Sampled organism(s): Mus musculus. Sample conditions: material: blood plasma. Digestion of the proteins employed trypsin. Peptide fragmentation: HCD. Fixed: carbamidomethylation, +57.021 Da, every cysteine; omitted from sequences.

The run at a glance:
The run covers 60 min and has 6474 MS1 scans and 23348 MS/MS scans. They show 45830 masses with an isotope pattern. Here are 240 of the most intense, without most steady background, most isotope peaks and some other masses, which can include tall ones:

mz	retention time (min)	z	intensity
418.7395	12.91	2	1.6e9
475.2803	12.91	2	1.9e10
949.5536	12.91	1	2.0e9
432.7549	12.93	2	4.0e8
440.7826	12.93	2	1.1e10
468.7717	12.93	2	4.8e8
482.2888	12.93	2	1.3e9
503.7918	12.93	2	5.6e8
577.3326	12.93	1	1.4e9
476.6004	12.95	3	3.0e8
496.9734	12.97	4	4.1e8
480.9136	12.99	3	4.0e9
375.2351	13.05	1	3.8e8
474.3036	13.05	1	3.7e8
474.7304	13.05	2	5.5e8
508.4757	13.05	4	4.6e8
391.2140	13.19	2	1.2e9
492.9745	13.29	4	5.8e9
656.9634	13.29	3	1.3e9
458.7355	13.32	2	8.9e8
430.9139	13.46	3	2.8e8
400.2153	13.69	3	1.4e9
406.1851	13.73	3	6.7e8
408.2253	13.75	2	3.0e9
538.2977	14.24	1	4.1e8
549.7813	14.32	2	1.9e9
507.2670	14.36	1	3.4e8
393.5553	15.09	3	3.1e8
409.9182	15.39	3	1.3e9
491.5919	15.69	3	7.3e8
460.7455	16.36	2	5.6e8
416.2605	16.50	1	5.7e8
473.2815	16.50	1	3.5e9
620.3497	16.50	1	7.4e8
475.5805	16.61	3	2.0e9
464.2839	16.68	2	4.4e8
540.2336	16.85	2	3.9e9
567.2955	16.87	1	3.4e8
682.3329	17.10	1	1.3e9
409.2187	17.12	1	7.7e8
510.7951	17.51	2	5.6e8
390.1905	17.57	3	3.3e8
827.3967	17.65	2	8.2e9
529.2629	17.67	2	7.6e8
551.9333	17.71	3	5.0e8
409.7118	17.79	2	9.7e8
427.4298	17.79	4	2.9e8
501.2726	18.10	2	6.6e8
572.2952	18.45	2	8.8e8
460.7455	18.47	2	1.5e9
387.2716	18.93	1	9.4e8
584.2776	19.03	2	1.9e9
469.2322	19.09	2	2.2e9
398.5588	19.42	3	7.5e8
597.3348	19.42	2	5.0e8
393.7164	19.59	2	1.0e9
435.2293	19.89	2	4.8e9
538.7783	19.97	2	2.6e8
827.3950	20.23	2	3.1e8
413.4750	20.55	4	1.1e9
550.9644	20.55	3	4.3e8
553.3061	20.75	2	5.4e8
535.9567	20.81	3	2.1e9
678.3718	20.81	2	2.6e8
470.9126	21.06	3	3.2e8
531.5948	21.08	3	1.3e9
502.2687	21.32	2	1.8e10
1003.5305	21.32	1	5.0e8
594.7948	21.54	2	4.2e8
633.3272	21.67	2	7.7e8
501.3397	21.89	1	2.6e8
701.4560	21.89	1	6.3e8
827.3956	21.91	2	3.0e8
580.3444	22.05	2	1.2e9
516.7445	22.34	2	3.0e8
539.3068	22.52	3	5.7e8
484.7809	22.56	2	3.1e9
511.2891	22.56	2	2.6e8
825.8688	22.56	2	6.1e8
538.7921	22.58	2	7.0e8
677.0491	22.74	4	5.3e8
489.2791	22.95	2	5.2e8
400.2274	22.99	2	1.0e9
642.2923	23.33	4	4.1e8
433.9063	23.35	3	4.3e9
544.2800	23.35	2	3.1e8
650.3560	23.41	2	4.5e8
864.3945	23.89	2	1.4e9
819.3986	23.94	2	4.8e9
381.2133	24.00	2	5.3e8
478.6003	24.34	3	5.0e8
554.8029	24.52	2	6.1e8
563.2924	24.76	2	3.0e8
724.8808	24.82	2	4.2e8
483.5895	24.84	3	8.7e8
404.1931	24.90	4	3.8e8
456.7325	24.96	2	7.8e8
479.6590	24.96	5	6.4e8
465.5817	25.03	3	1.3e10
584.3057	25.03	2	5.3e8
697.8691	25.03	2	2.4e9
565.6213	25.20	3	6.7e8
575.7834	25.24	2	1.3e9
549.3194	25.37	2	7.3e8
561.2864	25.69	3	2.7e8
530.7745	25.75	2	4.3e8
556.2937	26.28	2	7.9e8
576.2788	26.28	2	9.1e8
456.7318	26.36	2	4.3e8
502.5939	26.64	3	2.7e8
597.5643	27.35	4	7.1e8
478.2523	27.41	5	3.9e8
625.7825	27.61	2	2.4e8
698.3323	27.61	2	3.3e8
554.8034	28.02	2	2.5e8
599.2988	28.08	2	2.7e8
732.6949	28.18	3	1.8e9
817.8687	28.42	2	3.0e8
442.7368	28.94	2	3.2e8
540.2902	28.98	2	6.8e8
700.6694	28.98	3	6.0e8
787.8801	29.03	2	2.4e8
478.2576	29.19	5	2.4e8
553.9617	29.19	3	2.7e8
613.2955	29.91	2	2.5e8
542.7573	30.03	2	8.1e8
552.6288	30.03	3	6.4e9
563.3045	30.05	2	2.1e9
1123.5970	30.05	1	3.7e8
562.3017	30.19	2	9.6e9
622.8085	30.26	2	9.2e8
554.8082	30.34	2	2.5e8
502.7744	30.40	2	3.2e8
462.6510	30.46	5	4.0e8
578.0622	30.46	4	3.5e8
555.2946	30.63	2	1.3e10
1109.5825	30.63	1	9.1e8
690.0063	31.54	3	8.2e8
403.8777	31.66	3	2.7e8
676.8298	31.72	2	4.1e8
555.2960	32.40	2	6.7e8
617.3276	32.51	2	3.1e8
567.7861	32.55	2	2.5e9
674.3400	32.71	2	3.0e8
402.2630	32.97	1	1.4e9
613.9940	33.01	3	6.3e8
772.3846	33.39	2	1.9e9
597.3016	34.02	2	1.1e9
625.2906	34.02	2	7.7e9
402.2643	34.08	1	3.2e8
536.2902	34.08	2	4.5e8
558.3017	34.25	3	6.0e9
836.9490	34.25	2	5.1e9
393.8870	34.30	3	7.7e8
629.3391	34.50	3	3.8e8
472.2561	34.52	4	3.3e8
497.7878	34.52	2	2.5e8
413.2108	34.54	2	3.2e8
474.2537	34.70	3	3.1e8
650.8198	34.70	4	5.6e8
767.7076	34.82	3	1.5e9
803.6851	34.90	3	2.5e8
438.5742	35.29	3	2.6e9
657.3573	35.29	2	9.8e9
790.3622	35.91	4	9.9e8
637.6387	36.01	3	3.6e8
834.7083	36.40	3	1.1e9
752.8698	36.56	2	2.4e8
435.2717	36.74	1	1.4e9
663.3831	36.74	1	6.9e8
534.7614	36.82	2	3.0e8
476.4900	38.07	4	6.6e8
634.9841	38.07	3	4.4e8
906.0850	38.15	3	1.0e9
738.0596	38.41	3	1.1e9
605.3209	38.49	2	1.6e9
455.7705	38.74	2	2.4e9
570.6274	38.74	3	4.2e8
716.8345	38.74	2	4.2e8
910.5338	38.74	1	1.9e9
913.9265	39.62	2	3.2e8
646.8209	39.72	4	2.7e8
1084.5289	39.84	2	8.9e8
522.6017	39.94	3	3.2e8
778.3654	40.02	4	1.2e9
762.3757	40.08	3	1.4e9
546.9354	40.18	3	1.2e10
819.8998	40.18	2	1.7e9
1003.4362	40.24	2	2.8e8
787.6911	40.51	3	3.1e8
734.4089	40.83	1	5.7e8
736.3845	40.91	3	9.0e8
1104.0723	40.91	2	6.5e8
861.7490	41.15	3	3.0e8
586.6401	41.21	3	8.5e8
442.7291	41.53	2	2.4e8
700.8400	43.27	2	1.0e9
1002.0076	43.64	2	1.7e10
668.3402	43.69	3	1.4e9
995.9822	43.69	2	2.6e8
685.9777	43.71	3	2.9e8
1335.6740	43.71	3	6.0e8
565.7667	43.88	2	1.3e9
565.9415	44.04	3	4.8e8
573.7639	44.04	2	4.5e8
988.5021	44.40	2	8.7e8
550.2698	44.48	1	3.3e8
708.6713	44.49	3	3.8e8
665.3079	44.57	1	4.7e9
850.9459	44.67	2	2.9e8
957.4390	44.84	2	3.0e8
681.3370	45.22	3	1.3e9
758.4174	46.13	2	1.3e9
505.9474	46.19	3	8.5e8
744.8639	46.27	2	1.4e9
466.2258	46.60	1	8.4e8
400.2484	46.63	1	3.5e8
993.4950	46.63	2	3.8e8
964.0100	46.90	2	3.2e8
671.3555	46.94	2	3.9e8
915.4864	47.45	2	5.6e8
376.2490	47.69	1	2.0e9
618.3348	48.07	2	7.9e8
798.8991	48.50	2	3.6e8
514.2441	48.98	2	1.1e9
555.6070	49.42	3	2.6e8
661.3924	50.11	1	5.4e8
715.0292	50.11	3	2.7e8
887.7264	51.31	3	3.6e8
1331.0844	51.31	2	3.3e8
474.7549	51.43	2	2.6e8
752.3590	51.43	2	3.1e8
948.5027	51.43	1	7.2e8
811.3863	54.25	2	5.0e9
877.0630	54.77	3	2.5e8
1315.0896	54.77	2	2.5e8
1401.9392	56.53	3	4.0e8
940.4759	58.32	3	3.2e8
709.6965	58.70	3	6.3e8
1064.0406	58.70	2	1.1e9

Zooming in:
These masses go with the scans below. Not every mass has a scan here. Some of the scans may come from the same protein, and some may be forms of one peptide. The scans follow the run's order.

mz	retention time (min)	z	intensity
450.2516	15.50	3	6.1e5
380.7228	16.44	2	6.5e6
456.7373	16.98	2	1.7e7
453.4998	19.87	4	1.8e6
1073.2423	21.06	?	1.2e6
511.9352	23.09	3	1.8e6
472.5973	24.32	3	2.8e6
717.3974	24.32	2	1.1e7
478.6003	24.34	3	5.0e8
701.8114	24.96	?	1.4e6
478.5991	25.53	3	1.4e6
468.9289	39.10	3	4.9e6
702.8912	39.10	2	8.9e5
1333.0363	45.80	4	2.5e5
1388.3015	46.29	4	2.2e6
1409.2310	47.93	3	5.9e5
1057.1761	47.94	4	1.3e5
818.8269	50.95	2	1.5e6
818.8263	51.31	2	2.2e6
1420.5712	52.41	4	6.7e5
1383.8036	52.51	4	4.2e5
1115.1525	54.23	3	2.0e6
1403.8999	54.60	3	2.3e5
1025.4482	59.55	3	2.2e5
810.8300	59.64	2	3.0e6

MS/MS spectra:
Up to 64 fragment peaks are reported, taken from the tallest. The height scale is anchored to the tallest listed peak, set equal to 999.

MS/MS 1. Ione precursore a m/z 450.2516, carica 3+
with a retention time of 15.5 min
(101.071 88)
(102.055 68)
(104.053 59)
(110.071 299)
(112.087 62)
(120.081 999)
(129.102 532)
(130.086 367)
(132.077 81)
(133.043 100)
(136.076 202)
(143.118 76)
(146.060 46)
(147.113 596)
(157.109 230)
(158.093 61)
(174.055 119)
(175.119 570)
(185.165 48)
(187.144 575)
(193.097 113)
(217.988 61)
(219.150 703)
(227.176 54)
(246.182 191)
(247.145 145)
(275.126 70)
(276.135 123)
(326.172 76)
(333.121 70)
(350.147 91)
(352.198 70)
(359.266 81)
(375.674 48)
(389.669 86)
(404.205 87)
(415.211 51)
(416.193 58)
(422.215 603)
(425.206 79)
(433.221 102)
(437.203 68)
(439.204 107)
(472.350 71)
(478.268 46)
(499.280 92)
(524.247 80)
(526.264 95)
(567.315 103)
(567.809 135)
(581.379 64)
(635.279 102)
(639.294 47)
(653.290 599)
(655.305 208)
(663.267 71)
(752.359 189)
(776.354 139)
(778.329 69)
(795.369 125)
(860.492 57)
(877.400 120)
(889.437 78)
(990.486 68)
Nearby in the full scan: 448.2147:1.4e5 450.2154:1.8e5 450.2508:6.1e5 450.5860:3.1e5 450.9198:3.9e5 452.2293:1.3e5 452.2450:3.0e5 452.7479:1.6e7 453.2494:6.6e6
Candidate peptides:
1) TLHHECVILVK | 99%
Source protein: ADP-sugar pyrophosphatase (Nudt5, Q9JKX6)
Peak labels: [(102.055, "imm. E"), (110.071, "imm. H"), (129.102, "y1-H2O"), (130.086, "y1-NH3"), (133.043, "imm. C(cam)"), (147.113, "y1"), (187.144, "a2"), (246.182, "y2"), (352.198, "b3"), (359.266, "y3"), (389.669, "b6++"), (439.204, "b7++"), (472.350, "y4"), (499.280, "y8++"), (567.809, "y9++"), (778.329, "b6"), (860.492, "y7"), (877.400, "b7"), (990.486, "b8")]

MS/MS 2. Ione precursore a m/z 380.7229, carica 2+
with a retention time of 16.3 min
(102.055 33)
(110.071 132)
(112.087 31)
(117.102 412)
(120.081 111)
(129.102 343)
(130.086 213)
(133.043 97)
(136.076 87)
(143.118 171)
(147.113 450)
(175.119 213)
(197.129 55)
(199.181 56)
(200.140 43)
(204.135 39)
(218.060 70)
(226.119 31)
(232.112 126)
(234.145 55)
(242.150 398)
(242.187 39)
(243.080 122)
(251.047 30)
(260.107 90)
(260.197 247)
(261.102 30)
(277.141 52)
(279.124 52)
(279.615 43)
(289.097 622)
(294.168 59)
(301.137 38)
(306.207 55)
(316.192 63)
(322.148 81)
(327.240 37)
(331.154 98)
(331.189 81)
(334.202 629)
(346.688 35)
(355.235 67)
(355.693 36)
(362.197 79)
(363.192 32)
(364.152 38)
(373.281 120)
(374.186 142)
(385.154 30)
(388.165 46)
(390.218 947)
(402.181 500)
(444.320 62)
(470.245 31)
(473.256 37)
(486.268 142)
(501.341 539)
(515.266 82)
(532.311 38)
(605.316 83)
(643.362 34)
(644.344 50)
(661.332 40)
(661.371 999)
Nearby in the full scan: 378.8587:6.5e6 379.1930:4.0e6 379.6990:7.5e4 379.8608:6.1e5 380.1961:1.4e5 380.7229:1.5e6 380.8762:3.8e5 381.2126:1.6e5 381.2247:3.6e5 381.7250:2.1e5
Candidate peptides:
1) VCGALIK | 99%
Source protein: Afamin (Afm, O89020)
Peak labels: [(129.102, "y1-H2O"), (130.086, "y1-NH3"), (133.043, "imm. C(cam)"), (147.113, "y1"), (232.112, "a2"), (242.150, "int GAL"), (242.187, "y2-H2O"), (260.107, "b2"), (260.197, "y2"), (289.097, "int CGA"), (331.189, "y6++"), (355.235, "int GALI"), (373.281, "y3"), (388.165, "b4"), (402.181, "int CGAL"), (444.320, "y4"), (501.341, "y5"), (644.344, "y6-NH3"), (661.371, "y6")]

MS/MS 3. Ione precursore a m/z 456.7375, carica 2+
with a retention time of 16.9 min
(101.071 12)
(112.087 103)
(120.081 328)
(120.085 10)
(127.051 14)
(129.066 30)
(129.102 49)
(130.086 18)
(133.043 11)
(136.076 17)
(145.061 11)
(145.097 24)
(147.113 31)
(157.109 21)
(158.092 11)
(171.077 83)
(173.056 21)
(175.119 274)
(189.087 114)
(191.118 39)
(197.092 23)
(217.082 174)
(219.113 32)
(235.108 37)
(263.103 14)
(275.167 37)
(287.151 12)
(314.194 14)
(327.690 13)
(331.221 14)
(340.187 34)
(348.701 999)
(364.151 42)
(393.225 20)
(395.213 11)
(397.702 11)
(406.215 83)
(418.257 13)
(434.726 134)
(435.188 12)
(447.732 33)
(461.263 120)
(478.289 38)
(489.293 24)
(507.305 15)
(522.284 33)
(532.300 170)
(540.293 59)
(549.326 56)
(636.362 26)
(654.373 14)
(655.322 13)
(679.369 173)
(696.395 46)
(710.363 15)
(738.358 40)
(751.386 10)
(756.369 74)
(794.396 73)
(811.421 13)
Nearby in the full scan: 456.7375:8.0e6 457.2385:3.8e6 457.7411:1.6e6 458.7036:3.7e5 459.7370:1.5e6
Candidate peptides:
1) TDFAFRR | 99%
Source protein: Afamin (Afm, O89020)
Peak labels: [(112.087, "imm. R-NH3"), (120.081, "imm. F"), (157.109, "y1-H2O"), (158.092, "y1-NH3"), (175.119, "y1"), (189.087, "a2"), (191.118, "int FA-CO"), (217.082, "b2"), (219.113, "int FA"), (235.108, "int DF-CO"), (263.103, "int DF"), (275.167, "y4++"), (314.194, "y2-NH3"), (331.221, "y2"), (340.187, "y5-NH3++"), (348.701, "y5++"), (364.151, "b3"), (397.702, "y6-NH3++"), (406.215, "y6++"), (435.188, "b4"), (447.732, "precursor-H2O++"), (461.263, "y3-NH3"), (478.289, "y3"), (522.284, "int FAFR"), (532.300, "y4-NH3"), (549.326, "y4"), (679.369, "y5-NH3"), (696.395, "y5"), (710.363, "a6"), (738.358, "b6"), (794.396, "y6-NH3"), (811.421, "y6")]

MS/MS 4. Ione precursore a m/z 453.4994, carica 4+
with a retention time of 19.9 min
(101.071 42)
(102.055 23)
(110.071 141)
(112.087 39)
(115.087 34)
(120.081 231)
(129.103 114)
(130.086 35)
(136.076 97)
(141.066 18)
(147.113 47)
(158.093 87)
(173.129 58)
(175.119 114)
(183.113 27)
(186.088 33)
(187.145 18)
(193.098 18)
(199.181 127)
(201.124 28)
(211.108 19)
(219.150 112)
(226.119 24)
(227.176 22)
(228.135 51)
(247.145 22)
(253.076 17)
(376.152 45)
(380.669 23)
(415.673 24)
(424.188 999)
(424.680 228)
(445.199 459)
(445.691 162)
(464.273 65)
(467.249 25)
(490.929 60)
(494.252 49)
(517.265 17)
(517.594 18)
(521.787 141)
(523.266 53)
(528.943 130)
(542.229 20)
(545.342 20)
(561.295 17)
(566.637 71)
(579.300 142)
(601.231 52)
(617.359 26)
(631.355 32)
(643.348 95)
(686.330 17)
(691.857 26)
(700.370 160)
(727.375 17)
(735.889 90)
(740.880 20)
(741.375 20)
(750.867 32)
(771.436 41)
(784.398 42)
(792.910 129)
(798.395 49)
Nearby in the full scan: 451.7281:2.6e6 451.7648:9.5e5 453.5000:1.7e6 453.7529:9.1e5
Candidate peptides:
1) IINANKDDRPEGLSLR | 99%
Source protein: Afamin (Afm, O89020)
Peak labels: [(102.055, "imm. E"), (112.087, "imm. R-NH3"), (158.093, "y1-NH3"), (175.119, "y1"), (199.181, "a2"), (227.176, "b2"), (464.273, "y8++"), (467.249, "y12+++"), (490.929, "y13+++"), (521.787, "y9++"), (528.943, "y14+++"), (545.342, "y5"), (566.637, "y15+++"), (579.300, "y10++"), (643.348, "y11++"), (691.857, "y12-NH3++"), (700.370, "y12++"), (727.375, "y13-NH3++"), (735.889, "y13++"), (771.436, "y7"), (784.398, "y14-NH3++"), (792.910, "y14++")]

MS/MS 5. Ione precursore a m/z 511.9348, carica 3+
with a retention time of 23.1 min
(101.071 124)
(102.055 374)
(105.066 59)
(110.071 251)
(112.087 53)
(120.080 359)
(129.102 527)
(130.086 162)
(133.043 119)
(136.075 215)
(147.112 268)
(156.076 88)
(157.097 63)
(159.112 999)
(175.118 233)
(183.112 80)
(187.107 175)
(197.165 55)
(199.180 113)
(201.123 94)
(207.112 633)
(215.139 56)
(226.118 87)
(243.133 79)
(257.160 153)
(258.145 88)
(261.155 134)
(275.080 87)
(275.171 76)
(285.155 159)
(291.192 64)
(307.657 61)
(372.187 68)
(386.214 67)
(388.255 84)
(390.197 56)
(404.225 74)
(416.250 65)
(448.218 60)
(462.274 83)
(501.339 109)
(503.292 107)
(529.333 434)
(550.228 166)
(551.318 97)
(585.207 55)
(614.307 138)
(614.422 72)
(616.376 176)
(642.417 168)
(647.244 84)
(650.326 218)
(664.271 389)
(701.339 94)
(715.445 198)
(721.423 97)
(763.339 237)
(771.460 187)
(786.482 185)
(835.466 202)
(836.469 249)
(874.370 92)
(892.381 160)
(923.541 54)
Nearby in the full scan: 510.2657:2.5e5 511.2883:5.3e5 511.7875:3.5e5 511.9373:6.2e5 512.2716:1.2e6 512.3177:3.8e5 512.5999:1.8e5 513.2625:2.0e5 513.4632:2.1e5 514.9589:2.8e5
Candidate peptides:
1) KVTSLLEVNCENK | 99%
Source protein: Platelet glycoprotein Ib alpha chain (Gp1ba, O35930)
Peak labels: [(102.055, "imm. E"), (129.102, "y1-H2O"), (130.086, "y1-NH3"), (133.043, "imm. C(cam)"), (147.112, "y1"), (261.155, "y2"), (372.187, "y3-H2O"), (388.255, "a4"), (390.197, "y3"), (416.250, "b4"), (501.339, "a5"), (529.333, "b5"), (550.228, "y4"), (614.422, "a6"), (642.417, "b6"), (647.244, "y5-NH3"), (664.271, "y5"), (763.339, "y6"), (771.460, "b7"), (874.370, "y7-H2O"), (892.381, "y7")]

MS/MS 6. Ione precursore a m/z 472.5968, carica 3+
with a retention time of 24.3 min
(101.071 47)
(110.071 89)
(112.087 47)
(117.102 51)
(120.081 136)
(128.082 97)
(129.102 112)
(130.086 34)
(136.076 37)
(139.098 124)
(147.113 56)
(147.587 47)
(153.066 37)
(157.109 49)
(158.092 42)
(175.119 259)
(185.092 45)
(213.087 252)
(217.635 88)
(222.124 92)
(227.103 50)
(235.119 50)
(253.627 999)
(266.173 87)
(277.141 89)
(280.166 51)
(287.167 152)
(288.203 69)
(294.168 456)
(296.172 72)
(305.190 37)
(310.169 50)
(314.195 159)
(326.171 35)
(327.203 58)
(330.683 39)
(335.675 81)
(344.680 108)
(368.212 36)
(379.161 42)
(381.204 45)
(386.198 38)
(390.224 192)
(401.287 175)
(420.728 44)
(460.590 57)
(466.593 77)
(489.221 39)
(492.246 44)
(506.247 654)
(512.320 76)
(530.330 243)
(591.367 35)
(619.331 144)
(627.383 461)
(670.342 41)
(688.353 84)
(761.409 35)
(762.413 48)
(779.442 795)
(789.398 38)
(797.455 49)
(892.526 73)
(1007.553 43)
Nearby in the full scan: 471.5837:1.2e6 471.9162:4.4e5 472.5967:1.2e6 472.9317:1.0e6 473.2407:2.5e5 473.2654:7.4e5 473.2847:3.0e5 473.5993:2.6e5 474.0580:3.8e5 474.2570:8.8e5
Candidate peptides:
1) RHPDLS(-h2o)TPELLR | 90%
Source protein: Afamin (Afm, O89020)
Peak labels: [(110.071, "imm. H"), (112.087, "imm. R-NH3"), (147.587, "b2++"), (157.109, "y1-H2O"), (158.092, "y1-NH3"), (175.119, "y1"), (185.092, "int PD-CO"), (213.087, "int PD"), (227.103, "int PE"), (235.119, "int HP"), (253.627, "b4++"), (266.173, "a2"), (277.141, "b2-NH3"), (288.203, "y2"), (294.168, "b2"), (305.190, "y5-H2O++"), (310.169, "b5++"), (314.195, "y5++"), (326.171, "int PDL"), (335.675, "b6-H2O++"), (344.680, "b6++"), (386.198, "b7-H2O++"), (390.224, "y7-H2O++"), (401.287, "y3"), (466.593, "precursor-H2O+++"), (489.221, "b4-NH3"), (506.247, "b4"), (512.320, "y4-H2O"), (530.330, "y4"), (619.331, "b5"), (627.383, "y5"), (670.342, "b6-H2O"), (688.353, "b6"), (761.409, "a7"), (779.442, "y7-H2O"), (789.398, "b7"), (797.455, "y7"), (892.526, "y8-H2O"), (1007.553, "y9-H2O")]

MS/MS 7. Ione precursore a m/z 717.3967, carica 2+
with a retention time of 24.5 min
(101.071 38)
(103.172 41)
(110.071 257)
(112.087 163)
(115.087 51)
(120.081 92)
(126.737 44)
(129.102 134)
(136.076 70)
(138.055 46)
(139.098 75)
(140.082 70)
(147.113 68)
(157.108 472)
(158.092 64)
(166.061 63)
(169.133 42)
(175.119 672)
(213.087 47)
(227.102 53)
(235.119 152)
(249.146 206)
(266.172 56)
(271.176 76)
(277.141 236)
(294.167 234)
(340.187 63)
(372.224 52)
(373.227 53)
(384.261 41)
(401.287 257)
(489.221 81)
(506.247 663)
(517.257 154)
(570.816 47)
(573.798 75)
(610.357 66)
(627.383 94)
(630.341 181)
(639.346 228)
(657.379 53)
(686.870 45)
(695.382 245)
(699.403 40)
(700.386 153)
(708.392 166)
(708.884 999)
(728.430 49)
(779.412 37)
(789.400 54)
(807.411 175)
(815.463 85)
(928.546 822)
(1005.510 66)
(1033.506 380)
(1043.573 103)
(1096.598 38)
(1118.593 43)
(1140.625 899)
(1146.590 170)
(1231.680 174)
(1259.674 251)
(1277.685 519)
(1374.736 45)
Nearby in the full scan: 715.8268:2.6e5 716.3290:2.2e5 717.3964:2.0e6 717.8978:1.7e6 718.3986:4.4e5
Against scan 6, this peptide measures about 18.01 Da heavier. Shared peaks include scan 6's b2, b4, y1, y3 and y5. Shifted by that mass: that scan's b7 to 807.411, y7 to 815.463.
Candidate peptides:
1) RHPDLSTPELLR | 99%
Source protein: Afamin (Afm, O89020)
Peak labels: [(110.071, "imm. H"), (112.087, "imm. R-NH3"), (157.108, "y1-H2O"), (158.092, "y1-NH3"), (175.119, "y1"), (213.087, "int PD"), (227.102, "int PE"), (235.119, "int HP"), (266.172, "a2"), (271.176, "y2-NH3"), (277.141, "b2-NH3"), (294.167, "b2"), (340.187, "int PEL"), (384.261, "y3-NH3"), (401.287, "y3"), (489.221, "b4-NH3"), (506.247, "b4"), (517.257, "b9++"), (570.816, "y10++"), (573.798, "b10++"), (610.357, "y5-NH3"), (627.383, "y5"), (630.341, "b11++"), (639.346, "y11++"), (708.392, "precursor-H2O++"), (708.884, "precursor-NH3++"), (728.430, "y6"), (779.412, "a7"), (789.400, "b7-H2O"), (807.411, "b7"), (815.463, "y7"), (928.546, "y8"), (1005.510, "a9"), (1033.506, "b9"), (1043.573, "y9"), (1118.593, "a10"), (1140.625, "y10"), (1146.590, "b10"), (1231.680, "a11"), (1259.674, "b11"), (1277.685, "y11")]

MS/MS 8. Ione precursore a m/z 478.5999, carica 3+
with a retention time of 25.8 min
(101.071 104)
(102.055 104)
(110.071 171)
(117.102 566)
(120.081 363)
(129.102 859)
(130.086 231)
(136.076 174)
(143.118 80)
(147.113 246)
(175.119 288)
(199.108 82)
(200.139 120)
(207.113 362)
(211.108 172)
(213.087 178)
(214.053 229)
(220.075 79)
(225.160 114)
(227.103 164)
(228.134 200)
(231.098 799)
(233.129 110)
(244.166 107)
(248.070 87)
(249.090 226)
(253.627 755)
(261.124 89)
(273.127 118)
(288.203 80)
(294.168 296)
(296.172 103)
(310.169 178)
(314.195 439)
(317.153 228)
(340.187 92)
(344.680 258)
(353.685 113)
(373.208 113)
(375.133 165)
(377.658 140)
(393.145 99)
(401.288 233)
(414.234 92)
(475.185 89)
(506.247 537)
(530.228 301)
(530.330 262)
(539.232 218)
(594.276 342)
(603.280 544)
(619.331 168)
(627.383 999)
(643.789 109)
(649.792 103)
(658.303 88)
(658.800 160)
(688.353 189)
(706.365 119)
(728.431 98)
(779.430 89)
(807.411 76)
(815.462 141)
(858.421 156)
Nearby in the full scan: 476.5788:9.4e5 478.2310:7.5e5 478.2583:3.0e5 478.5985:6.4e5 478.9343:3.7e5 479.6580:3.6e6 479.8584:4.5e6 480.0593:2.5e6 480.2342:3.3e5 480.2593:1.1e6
Same neutral mass as scan 7, at another charge. The peaks in common include that scan's b2, b4, b7, y1, y3, y5, y6 and y7.
Candidate peptides:
1) RHPDLSTPELLR | 99%
Source protein: Afamin (Afm, O89020)
Peak labels: [(102.055, "imm. E"), (110.071, "imm. H"), (175.119, "y1"), (253.627, "b4++"), (288.203, "y2"), (294.168, "b2"), (310.169, "b5++"), (314.195, "y5++"), (340.187, "int PEL"), (344.680, "b6-H2O++"), (353.685, "b6++"), (373.208, "b3-H2O"), (401.288, "y3"), (506.247, "b4"), (530.330, "y4"), (619.331, "b5"), (627.383, "y5"), (688.353, "b6-H2O"), (706.365, "b6"), (728.431, "y6"), (807.411, "b7"), (815.462, "y7")]

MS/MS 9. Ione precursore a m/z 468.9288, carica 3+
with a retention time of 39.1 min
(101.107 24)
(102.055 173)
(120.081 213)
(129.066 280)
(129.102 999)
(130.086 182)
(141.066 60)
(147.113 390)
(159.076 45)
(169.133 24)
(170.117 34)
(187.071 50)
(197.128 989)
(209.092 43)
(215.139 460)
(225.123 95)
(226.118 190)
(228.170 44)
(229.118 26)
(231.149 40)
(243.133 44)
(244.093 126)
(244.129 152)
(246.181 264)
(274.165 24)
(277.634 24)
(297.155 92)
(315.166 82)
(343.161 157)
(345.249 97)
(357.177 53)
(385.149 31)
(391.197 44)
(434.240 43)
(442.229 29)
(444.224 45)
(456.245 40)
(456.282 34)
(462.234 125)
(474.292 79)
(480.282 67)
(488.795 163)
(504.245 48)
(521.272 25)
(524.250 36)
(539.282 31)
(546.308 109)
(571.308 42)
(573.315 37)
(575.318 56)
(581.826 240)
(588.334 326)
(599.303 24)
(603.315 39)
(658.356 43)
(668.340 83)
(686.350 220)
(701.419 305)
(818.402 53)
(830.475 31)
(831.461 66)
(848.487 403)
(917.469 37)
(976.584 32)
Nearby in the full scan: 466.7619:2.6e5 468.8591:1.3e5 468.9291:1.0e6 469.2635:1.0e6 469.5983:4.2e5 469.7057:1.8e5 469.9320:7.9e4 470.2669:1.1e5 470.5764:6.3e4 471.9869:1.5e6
Candidate peptides:
1) EIADKFINEVVK | 99%
Source protein: 4-trimethylaminobutyraldehyde dehydrogenase (Aldh9a1, Q9JLJ2)
Peak labels: [(101.107, "imm. K"), (102.055, "a1"), (120.081, "imm. F"), (129.102, "y1-H2O"), (130.086, "y1-NH3"), (147.113, "y1"), (159.076, "int AD-CO"), (187.071, "int AD"), (215.139, "a2"), (225.123, "b2-H2O"), (228.170, "y2-H2O"), (229.118, "int EV"), (243.133, "b2"), (244.093, "int NE"), (244.129, "int DK"), (246.181, "y2"), (315.166, "int ADK"), (343.161, "int NEV"), (345.249, "y3"), (357.177, "int INE"), (391.197, "int DKF"), (442.229, "int NEVV"), (456.245, "int INEV"), (456.282, "y4-H2O"), (462.234, "int ADKF"), (474.292, "y4"), (480.282, "y8-NH3++"), (488.795, "y8++"), (504.245, "int FINE"), (539.282, "b5-H2O"), (546.308, "y9++"), (571.308, "y5-NH3"), (573.315, "y10-NH3++"), (581.826, "y10++"), (588.334, "y5"), (686.350, "b6-H2O"), (701.419, "y6"), (830.475, "y7-H2O"), (831.461, "y7-NH3"), (848.487, "y7"), (976.584, "y8")]

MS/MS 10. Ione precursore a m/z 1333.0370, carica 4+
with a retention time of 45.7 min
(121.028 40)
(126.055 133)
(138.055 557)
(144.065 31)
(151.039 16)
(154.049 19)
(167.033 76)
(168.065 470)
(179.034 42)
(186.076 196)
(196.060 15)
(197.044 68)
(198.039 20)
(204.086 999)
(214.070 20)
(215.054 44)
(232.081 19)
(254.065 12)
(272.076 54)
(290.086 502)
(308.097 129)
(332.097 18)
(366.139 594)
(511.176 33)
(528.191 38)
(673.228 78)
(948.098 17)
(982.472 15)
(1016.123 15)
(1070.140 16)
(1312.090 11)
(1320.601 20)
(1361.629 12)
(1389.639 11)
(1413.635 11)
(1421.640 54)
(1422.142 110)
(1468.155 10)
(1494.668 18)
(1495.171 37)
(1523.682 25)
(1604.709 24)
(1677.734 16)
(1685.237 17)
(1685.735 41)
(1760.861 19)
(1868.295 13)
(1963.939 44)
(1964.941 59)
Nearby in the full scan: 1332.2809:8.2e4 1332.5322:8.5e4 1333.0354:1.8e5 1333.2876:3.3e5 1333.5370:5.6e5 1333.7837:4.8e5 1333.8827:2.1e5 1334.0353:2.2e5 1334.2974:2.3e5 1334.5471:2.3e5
Candidate peptides: not identified

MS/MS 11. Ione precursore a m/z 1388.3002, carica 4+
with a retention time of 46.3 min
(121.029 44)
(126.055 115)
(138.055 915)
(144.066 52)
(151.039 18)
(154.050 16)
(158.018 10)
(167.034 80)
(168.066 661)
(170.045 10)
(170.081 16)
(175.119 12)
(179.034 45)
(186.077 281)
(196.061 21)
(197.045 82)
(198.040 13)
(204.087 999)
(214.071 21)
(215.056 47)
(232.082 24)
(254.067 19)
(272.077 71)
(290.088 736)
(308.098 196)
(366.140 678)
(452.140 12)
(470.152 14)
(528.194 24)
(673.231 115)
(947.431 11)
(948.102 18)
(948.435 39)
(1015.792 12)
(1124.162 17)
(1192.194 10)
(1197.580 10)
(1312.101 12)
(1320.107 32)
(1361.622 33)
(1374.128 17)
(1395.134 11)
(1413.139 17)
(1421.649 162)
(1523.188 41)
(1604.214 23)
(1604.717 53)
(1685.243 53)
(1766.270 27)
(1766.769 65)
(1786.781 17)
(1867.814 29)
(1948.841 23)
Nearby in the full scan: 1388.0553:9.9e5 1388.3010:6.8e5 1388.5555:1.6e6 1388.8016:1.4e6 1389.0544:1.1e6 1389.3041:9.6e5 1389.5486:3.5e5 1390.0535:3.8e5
Candidate peptides: not identified

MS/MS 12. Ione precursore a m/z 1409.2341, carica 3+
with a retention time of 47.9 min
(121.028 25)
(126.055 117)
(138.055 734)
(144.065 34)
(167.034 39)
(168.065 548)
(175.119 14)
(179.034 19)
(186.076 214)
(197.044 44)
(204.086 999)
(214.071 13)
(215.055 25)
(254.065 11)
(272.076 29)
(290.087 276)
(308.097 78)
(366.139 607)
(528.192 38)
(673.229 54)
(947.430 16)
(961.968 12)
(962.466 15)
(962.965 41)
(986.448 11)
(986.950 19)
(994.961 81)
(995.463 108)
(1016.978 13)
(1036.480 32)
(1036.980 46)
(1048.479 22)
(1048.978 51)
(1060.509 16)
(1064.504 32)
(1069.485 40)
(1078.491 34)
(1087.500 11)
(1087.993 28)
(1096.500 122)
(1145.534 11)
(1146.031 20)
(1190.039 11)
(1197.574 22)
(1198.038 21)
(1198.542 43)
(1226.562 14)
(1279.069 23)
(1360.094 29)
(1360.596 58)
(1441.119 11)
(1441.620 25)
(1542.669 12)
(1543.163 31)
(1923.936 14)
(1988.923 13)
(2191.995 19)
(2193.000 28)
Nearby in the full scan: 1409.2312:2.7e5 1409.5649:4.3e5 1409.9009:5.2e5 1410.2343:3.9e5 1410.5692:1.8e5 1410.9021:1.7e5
Candidate peptides:
1) N(HexNAc4Hex5NeuGc2)NSESFLHLYM(ox)YEVAR | 90%
Source protein: Afamin (Afm, O89020)
Peak labels: [(138.055, "HexNAc fragment"), (144.065, "HexNAc fragment"), (168.065, "HexNAc-2H2O"), (175.119, "y1"), (186.076, "HexNAc-H2O"), (204.086, "HexNAc"), (290.087, "NeuGc-H2O"), (308.097, "NeuGc"), (366.139, "HexHexNAc"), (528.192, "Hex2HexNAc"), (947.430, "y7"), (994.961, "Y0++"), (995.463, "Y0++ isotope"), (1060.509, "y8"), (1096.500, "Y1++"), (1197.574, "y9"), (1198.038, "Y2++"), (1198.542, "Y2++ isotope"), (1279.069, "Y3++"), (1360.094, "Y4++"), (1360.596, "Y4++ isotope"), (1441.119, "Y5++"), (1441.620, "Y5++ isotope"), (1988.923, "Y0"), (2191.995, "Y1"), (2193.000, "Y1 isotope")]

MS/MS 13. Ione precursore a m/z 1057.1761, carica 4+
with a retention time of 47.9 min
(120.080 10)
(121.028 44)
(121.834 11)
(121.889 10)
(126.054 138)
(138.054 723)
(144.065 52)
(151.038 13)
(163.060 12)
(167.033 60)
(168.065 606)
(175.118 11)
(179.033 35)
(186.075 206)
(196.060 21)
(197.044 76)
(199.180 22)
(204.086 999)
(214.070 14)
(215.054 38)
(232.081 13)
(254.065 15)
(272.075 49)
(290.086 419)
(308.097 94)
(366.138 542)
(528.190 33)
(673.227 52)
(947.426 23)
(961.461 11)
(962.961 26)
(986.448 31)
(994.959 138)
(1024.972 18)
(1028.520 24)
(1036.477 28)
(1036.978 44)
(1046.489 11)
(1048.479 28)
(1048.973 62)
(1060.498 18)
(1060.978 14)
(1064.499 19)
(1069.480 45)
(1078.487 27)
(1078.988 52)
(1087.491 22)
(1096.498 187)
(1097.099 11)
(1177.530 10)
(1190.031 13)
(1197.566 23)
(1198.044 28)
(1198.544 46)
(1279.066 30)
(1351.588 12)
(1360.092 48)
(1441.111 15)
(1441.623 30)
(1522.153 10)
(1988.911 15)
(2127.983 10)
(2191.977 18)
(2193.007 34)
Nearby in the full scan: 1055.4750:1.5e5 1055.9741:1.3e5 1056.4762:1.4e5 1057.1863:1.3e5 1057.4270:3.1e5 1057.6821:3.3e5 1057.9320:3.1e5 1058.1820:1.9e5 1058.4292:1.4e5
Candidate peptides:
1) N(HexNAc4Hex5NeuGc2)NSESFLHLYM(ox)YEVAR | 90%
Source protein: Afamin (Afm, O89020)
Peak labels: [(120.080, "imm. F"), (138.054, "HexNAc fragment"), (144.065, "HexNAc fragment"), (168.065, "HexNAc-2H2O"), (175.118, "y1"), (186.075, "HexNAc-H2O"), (204.086, "HexNAc"), (290.086, "NeuGc-H2O"), (308.097, "NeuGc"), (366.138, "HexHexNAc"), (528.190, "Hex2HexNAc"), (947.426, "y7"), (994.959, "Y0++"), (1060.498, "y8"), (1096.498, "Y1++"), (1197.566, "y9"), (1198.044, "Y2++"), (1198.544, "Y2++ isotope"), (1279.066, "Y3++"), (1360.092, "Y4++"), (1441.111, "Y5++"), (1441.623, "Y5++ isotope"), (1988.911, "Y0"), (2191.977, "Y1")]

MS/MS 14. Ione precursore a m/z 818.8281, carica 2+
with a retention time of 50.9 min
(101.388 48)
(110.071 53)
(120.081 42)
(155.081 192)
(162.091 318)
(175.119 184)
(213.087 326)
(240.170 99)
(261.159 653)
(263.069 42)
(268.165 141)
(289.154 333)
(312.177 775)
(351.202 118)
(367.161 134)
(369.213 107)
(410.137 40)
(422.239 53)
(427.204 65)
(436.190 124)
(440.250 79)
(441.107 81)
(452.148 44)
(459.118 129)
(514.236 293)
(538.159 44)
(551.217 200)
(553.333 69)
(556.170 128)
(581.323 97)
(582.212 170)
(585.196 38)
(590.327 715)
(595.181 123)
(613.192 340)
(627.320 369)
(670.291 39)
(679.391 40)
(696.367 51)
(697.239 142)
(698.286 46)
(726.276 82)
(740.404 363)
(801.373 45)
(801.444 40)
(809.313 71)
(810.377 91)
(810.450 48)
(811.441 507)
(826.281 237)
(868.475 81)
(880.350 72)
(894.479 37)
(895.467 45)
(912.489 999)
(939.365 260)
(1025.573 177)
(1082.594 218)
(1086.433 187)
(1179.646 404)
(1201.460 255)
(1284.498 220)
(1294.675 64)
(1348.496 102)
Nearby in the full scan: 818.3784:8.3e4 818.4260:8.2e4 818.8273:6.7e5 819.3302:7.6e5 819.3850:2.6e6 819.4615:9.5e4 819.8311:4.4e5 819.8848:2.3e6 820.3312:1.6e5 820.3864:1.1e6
Candidate peptides:
1) (+26)-VYM(ox)DFLEDCCSR | 85%
Source protein: Afamin (Afm, O89020)
Peak labels: [(120.081, "imm. F"), (175.119, "y1"), (261.159, "a2"), (289.154, "b2"), (410.137, "int M(ox)DF"), (436.190, "b3"), (551.217, "b4"), (582.212, "y4"), (670.291, "a5"), (697.239, "y5"), (698.286, "b5"), (826.281, "y6"), (939.365, "y7"), (1086.433, "y8"), (1201.460, "y9"), (1284.498, "y10-CH4SO"), (1348.496, "y10")]

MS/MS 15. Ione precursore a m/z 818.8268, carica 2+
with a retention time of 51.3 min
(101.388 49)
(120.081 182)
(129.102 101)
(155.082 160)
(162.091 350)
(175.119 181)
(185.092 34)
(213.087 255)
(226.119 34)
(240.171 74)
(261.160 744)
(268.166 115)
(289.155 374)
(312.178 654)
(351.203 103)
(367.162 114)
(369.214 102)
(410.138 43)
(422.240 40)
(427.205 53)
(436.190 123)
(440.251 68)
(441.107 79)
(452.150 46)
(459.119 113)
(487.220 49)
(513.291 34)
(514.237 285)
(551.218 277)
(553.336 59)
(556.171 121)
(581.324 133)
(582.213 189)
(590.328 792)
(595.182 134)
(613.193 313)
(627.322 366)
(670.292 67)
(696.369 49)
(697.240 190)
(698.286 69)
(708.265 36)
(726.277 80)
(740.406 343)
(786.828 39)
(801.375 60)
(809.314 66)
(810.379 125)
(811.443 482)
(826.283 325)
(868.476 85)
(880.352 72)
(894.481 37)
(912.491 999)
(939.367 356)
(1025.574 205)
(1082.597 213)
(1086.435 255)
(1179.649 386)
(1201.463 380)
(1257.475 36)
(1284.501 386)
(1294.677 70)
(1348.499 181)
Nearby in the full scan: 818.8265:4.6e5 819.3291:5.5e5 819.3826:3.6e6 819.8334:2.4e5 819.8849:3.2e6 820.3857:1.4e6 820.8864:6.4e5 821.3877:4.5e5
The same precursor as scan 14 and at about the same time. The peaks in common include that scan's y1, y4, y5, y6, y7, y8, y9 and y10.
Candidate peptides:
1) (+26)-VYM(ox)DFLEDCCSR | 85%
Source protein: Afamin (Afm, O89020)
Peak labels: [(120.081, "imm. F"), (175.119, "y1"), (261.160, "a2"), (289.155, "b2"), (410.138, "int M(ox)DF"), (436.190, "b3"), (487.220, "b4-CH4SO"), (551.218, "b4"), (582.213, "y4"), (670.292, "a5"), (697.240, "y5"), (698.286, "b5"), (786.828, "precursor-CH4SO++"), (826.283, "y6"), (939.367, "y7"), (1086.435, "y8"), (1201.463, "y9"), (1284.501, "y10-CH4SO"), (1348.499, "y10")]

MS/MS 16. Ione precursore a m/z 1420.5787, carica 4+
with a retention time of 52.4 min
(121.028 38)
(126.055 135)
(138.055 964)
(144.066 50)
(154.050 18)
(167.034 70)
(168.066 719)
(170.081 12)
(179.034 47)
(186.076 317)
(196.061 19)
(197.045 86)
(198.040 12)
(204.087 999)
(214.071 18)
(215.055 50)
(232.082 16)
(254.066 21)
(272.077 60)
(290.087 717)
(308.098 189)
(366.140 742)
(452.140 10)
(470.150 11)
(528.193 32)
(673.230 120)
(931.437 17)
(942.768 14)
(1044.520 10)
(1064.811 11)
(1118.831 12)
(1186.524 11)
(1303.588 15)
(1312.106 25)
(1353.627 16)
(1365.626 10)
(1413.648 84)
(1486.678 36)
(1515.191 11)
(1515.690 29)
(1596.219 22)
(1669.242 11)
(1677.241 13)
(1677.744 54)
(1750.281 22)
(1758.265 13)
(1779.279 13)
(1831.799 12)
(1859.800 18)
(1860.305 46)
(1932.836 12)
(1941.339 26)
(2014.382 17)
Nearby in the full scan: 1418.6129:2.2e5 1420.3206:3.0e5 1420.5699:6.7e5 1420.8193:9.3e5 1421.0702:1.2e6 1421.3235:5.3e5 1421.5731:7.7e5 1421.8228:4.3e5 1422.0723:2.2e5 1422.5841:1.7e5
Candidate peptides: not identified

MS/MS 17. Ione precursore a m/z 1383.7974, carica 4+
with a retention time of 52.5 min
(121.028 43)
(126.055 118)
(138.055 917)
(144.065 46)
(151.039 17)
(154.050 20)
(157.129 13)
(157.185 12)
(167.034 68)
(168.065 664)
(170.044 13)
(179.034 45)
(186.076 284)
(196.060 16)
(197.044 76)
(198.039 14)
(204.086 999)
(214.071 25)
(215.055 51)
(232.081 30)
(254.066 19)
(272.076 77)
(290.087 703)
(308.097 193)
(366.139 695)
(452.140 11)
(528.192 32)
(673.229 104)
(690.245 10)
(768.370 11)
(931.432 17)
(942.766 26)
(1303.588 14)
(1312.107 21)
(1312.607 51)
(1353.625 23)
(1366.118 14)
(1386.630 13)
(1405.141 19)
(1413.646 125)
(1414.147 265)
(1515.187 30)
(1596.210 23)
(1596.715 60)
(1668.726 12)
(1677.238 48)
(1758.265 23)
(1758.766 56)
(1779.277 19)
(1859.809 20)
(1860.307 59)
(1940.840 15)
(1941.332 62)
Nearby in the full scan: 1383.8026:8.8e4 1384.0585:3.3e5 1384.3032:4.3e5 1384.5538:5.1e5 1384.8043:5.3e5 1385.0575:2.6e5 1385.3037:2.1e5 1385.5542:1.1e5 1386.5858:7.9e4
Candidate peptides: not identified

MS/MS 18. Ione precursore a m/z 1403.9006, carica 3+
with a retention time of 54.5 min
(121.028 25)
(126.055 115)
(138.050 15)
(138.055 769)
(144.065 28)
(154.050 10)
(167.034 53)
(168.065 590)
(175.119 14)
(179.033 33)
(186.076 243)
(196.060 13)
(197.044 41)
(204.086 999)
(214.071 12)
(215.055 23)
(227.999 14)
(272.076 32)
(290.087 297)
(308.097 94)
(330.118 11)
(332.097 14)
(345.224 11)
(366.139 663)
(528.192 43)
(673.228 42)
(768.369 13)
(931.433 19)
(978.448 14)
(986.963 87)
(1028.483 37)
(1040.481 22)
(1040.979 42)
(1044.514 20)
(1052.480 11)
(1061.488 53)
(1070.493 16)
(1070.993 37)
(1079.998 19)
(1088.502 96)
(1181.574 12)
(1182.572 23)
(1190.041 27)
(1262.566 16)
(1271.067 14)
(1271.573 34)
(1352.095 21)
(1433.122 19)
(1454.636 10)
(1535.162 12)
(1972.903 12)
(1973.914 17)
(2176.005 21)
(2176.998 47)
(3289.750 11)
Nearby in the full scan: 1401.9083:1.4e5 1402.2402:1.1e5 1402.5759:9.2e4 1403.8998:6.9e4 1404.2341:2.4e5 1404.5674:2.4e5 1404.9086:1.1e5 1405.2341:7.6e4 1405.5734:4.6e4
Candidate peptides:
1) N(HexNAc4Hex5NeuGc2)NSESFLHLYMYEVAR | 90%
Source protein: Afamin (Afm, O89020)
Peak labels: [(138.055, "HexNAc fragment"), (144.065, "HexNAc fragment"), (168.065, "HexNAc-2H2O"), (175.119, "y1"), (186.076, "HexNAc-H2O"), (204.086, "HexNAc"), (290.087, "NeuGc-H2O"), (308.097, "NeuGc"), (345.224, "y3"), (366.139, "HexHexNAc"), (528.192, "Hex2HexNAc"), (768.369, "y6"), (931.433, "y7"), (986.963, "Y0++"), (1044.514, "y8"), (1088.502, "Y1++"), (1181.574, "y9"), (1190.041, "Y2++"), (1271.067, "Y3++"), (1271.573, "Y3++ isotope"), (1352.095, "Y4++"), (1433.122, "Y5++"), (1972.903, "Y0"), (1973.914, "Y0 isotope"), (2176.005, "Y1"), (2176.998, "Y1 isotope")]

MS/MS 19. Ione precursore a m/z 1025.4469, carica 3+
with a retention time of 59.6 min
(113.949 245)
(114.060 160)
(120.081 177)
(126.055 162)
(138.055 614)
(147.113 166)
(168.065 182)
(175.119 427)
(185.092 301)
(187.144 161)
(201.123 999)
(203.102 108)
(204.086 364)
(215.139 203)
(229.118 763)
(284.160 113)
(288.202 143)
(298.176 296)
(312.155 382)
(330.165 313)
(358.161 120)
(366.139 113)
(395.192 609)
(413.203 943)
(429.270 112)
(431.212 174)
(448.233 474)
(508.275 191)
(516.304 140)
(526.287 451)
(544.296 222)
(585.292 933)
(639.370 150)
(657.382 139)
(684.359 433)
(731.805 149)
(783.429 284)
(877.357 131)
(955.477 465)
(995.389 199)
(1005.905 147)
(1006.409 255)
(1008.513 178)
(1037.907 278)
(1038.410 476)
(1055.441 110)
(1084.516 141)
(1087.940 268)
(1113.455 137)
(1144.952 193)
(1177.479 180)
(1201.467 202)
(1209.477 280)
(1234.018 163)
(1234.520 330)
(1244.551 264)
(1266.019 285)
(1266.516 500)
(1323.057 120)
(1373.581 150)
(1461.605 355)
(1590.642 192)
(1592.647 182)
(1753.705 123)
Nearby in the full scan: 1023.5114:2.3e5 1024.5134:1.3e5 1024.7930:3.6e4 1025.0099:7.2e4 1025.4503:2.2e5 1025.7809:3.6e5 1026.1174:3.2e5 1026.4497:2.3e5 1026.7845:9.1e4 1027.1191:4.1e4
Candidate peptides:
1) DLTTLLEDVSSM(ox)YEGCCEGDVVHCIR | 99%
Source protein: Afamin (Afm, O89020)
Peak labels: [(175.119, "y1"), (185.092, "int TT-H2O"), (187.144, "int LT-CO"), (201.123, "a2"), (203.102, "int TT"), (215.139, "int LT"), (229.118, "b2"), (288.202, "y2"), (312.155, "b3-H2O"), (330.165, "b3"), (358.161, "int LED"), (413.203, "b4-H2O"), (429.270, "int LTTL"), (431.212, "b4"), (448.233, "y3"), (516.304, "a5"), (526.287, "b5-H2O"), (544.296, "b5"), (585.292, "y4"), (639.370, "b6-H2O"), (657.382, "b6"), (684.359, "y5"), (783.429, "y6"), (877.357, "y14++"), (955.477, "y8"), (1005.905, "y17-CH4SO++"), (1006.409, "y17-CH4SO++ isotope"), (1037.907, "y17++"), (1038.410, "y17++ isotope"), (1084.516, "y9"), (1144.952, "y19++"), (1177.479, "y20-CH4SO++"), (1209.477, "y20++"), (1234.018, "y21-CH4SO++"), (1234.520, "y21-CH4SO++ isotope"), (1244.551, "y10"), (1266.019, "y21++"), (1266.516, "y21++ isotope"), (1461.605, "y12"), (1590.642, "y13"), (1753.705, "y14")]

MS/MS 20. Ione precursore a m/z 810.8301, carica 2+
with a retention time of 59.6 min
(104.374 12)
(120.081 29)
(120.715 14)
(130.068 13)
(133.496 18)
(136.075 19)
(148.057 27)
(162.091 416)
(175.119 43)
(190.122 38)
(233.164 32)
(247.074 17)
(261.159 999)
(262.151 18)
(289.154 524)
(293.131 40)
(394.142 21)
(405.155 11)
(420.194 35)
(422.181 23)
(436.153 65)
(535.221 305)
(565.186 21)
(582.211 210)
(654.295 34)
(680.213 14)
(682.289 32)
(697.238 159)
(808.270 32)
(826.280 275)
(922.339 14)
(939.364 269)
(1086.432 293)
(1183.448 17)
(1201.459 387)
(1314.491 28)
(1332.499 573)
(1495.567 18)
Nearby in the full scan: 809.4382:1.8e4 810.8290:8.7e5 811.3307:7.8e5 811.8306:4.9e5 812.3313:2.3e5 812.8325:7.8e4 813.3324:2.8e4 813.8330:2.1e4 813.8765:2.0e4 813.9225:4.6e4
Relative to scan 15, the neutral mass is about 15.99 Da lighter. The peaks in common include scan 15's b2, y1, y4, y5, y6, y7, y8 and y9. Shifted by that mass: that scan's b3 to 420.194, b4 to 535.221, b5 to 682.289, y10 to 1332.499.
Candidate peptides:
1) (+26)-VYMDFLEDCCSR | 85%
Source protein: Afamin (Afm, O89020)
Peak labels: [(120.081, "imm. F"), (136.075, "imm. Y"), (175.119, "y1"), (247.074, "int MD"), (261.159, "a2"), (262.151, "y2"), (289.154, "b2"), (394.142, "int MDF"), (405.155, "y3-NH3"), (420.194, "b3"), (422.181, "y3"), (535.221, "b4"), (565.186, "y4-NH3"), (582.211, "y4"), (654.295, "a5"), (680.213, "y5-NH3"), (682.289, "b5"), (697.238, "y5"), (808.270, "y6-H2O"), (826.280, "y6"), (922.339, "y7-NH3"), (939.364, "y7"), (1086.432, "y8"), (1183.448, "y9-H2O"), (1201.459, "y9"), (1314.491, "y10-H2O"), (1332.499, "y10"), (1495.567, "y11")]

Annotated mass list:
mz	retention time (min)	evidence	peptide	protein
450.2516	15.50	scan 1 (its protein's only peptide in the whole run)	TLHHECVILVK	Nudt5 (rests on one peptide)
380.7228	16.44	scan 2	VCGALIK	Afm
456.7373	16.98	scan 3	TDFAFRR	Afm
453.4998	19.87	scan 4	IINANKDDRPEGLSLR	Afm
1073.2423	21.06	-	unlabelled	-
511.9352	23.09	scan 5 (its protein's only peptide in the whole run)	KVTSLLEVNCENK	Gp1ba (rests on one peptide)
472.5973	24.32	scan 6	RHPDLS(-h2o)TPELLR	Afm
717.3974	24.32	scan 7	RHPDLSTPELLR	Afm
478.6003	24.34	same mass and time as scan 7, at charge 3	RHPDLSTPELLR	Afm
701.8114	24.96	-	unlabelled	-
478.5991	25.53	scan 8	RHPDLSTPELLR	Afm
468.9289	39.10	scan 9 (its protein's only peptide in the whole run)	EIADKFINEVVK	Aldh9a1 (rests on one peptide)
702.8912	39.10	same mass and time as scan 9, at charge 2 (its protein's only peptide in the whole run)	EIADKFINEVVK	Aldh9a1 (rests on one peptide)
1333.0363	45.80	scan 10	unlabelled	-
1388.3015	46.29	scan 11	unlabelled	-
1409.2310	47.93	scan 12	N(HexNAc4Hex5NeuGc2)NSESFLHLYM(ox)YEVAR	Afm
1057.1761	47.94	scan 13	N(HexNAc4Hex5NeuGc2)NSESFLHLYM(ox)YEVAR	Afm
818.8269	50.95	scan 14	(+26)-VYM(ox)DFLEDCCSR	Afm
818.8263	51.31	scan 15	(+26)-VYM(ox)DFLEDCCSR	Afm
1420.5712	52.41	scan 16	unlabelled	-
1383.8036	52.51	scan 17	unlabelled	-
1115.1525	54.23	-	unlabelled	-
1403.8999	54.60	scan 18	N(HexNAc4Hex5NeuGc2)NSESFLHLYMYEVAR	Afm
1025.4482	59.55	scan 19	DLTTLLEDVSSM(ox)YEGCCEGDVVHCIR	Afm
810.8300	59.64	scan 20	(+26)-VYMDFLEDCCSR	Afm

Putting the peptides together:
- Scans 2, 3, 4, 6, 7, 8, 12, 13, 14, 15, 18, 19 and 20: 7 peptides of Afamin (Afm, O89020). These scans cover residues 153-168, 223-229, 254-279, 314-329, 361-372, 376-387 and 501-507 of its 608 residues.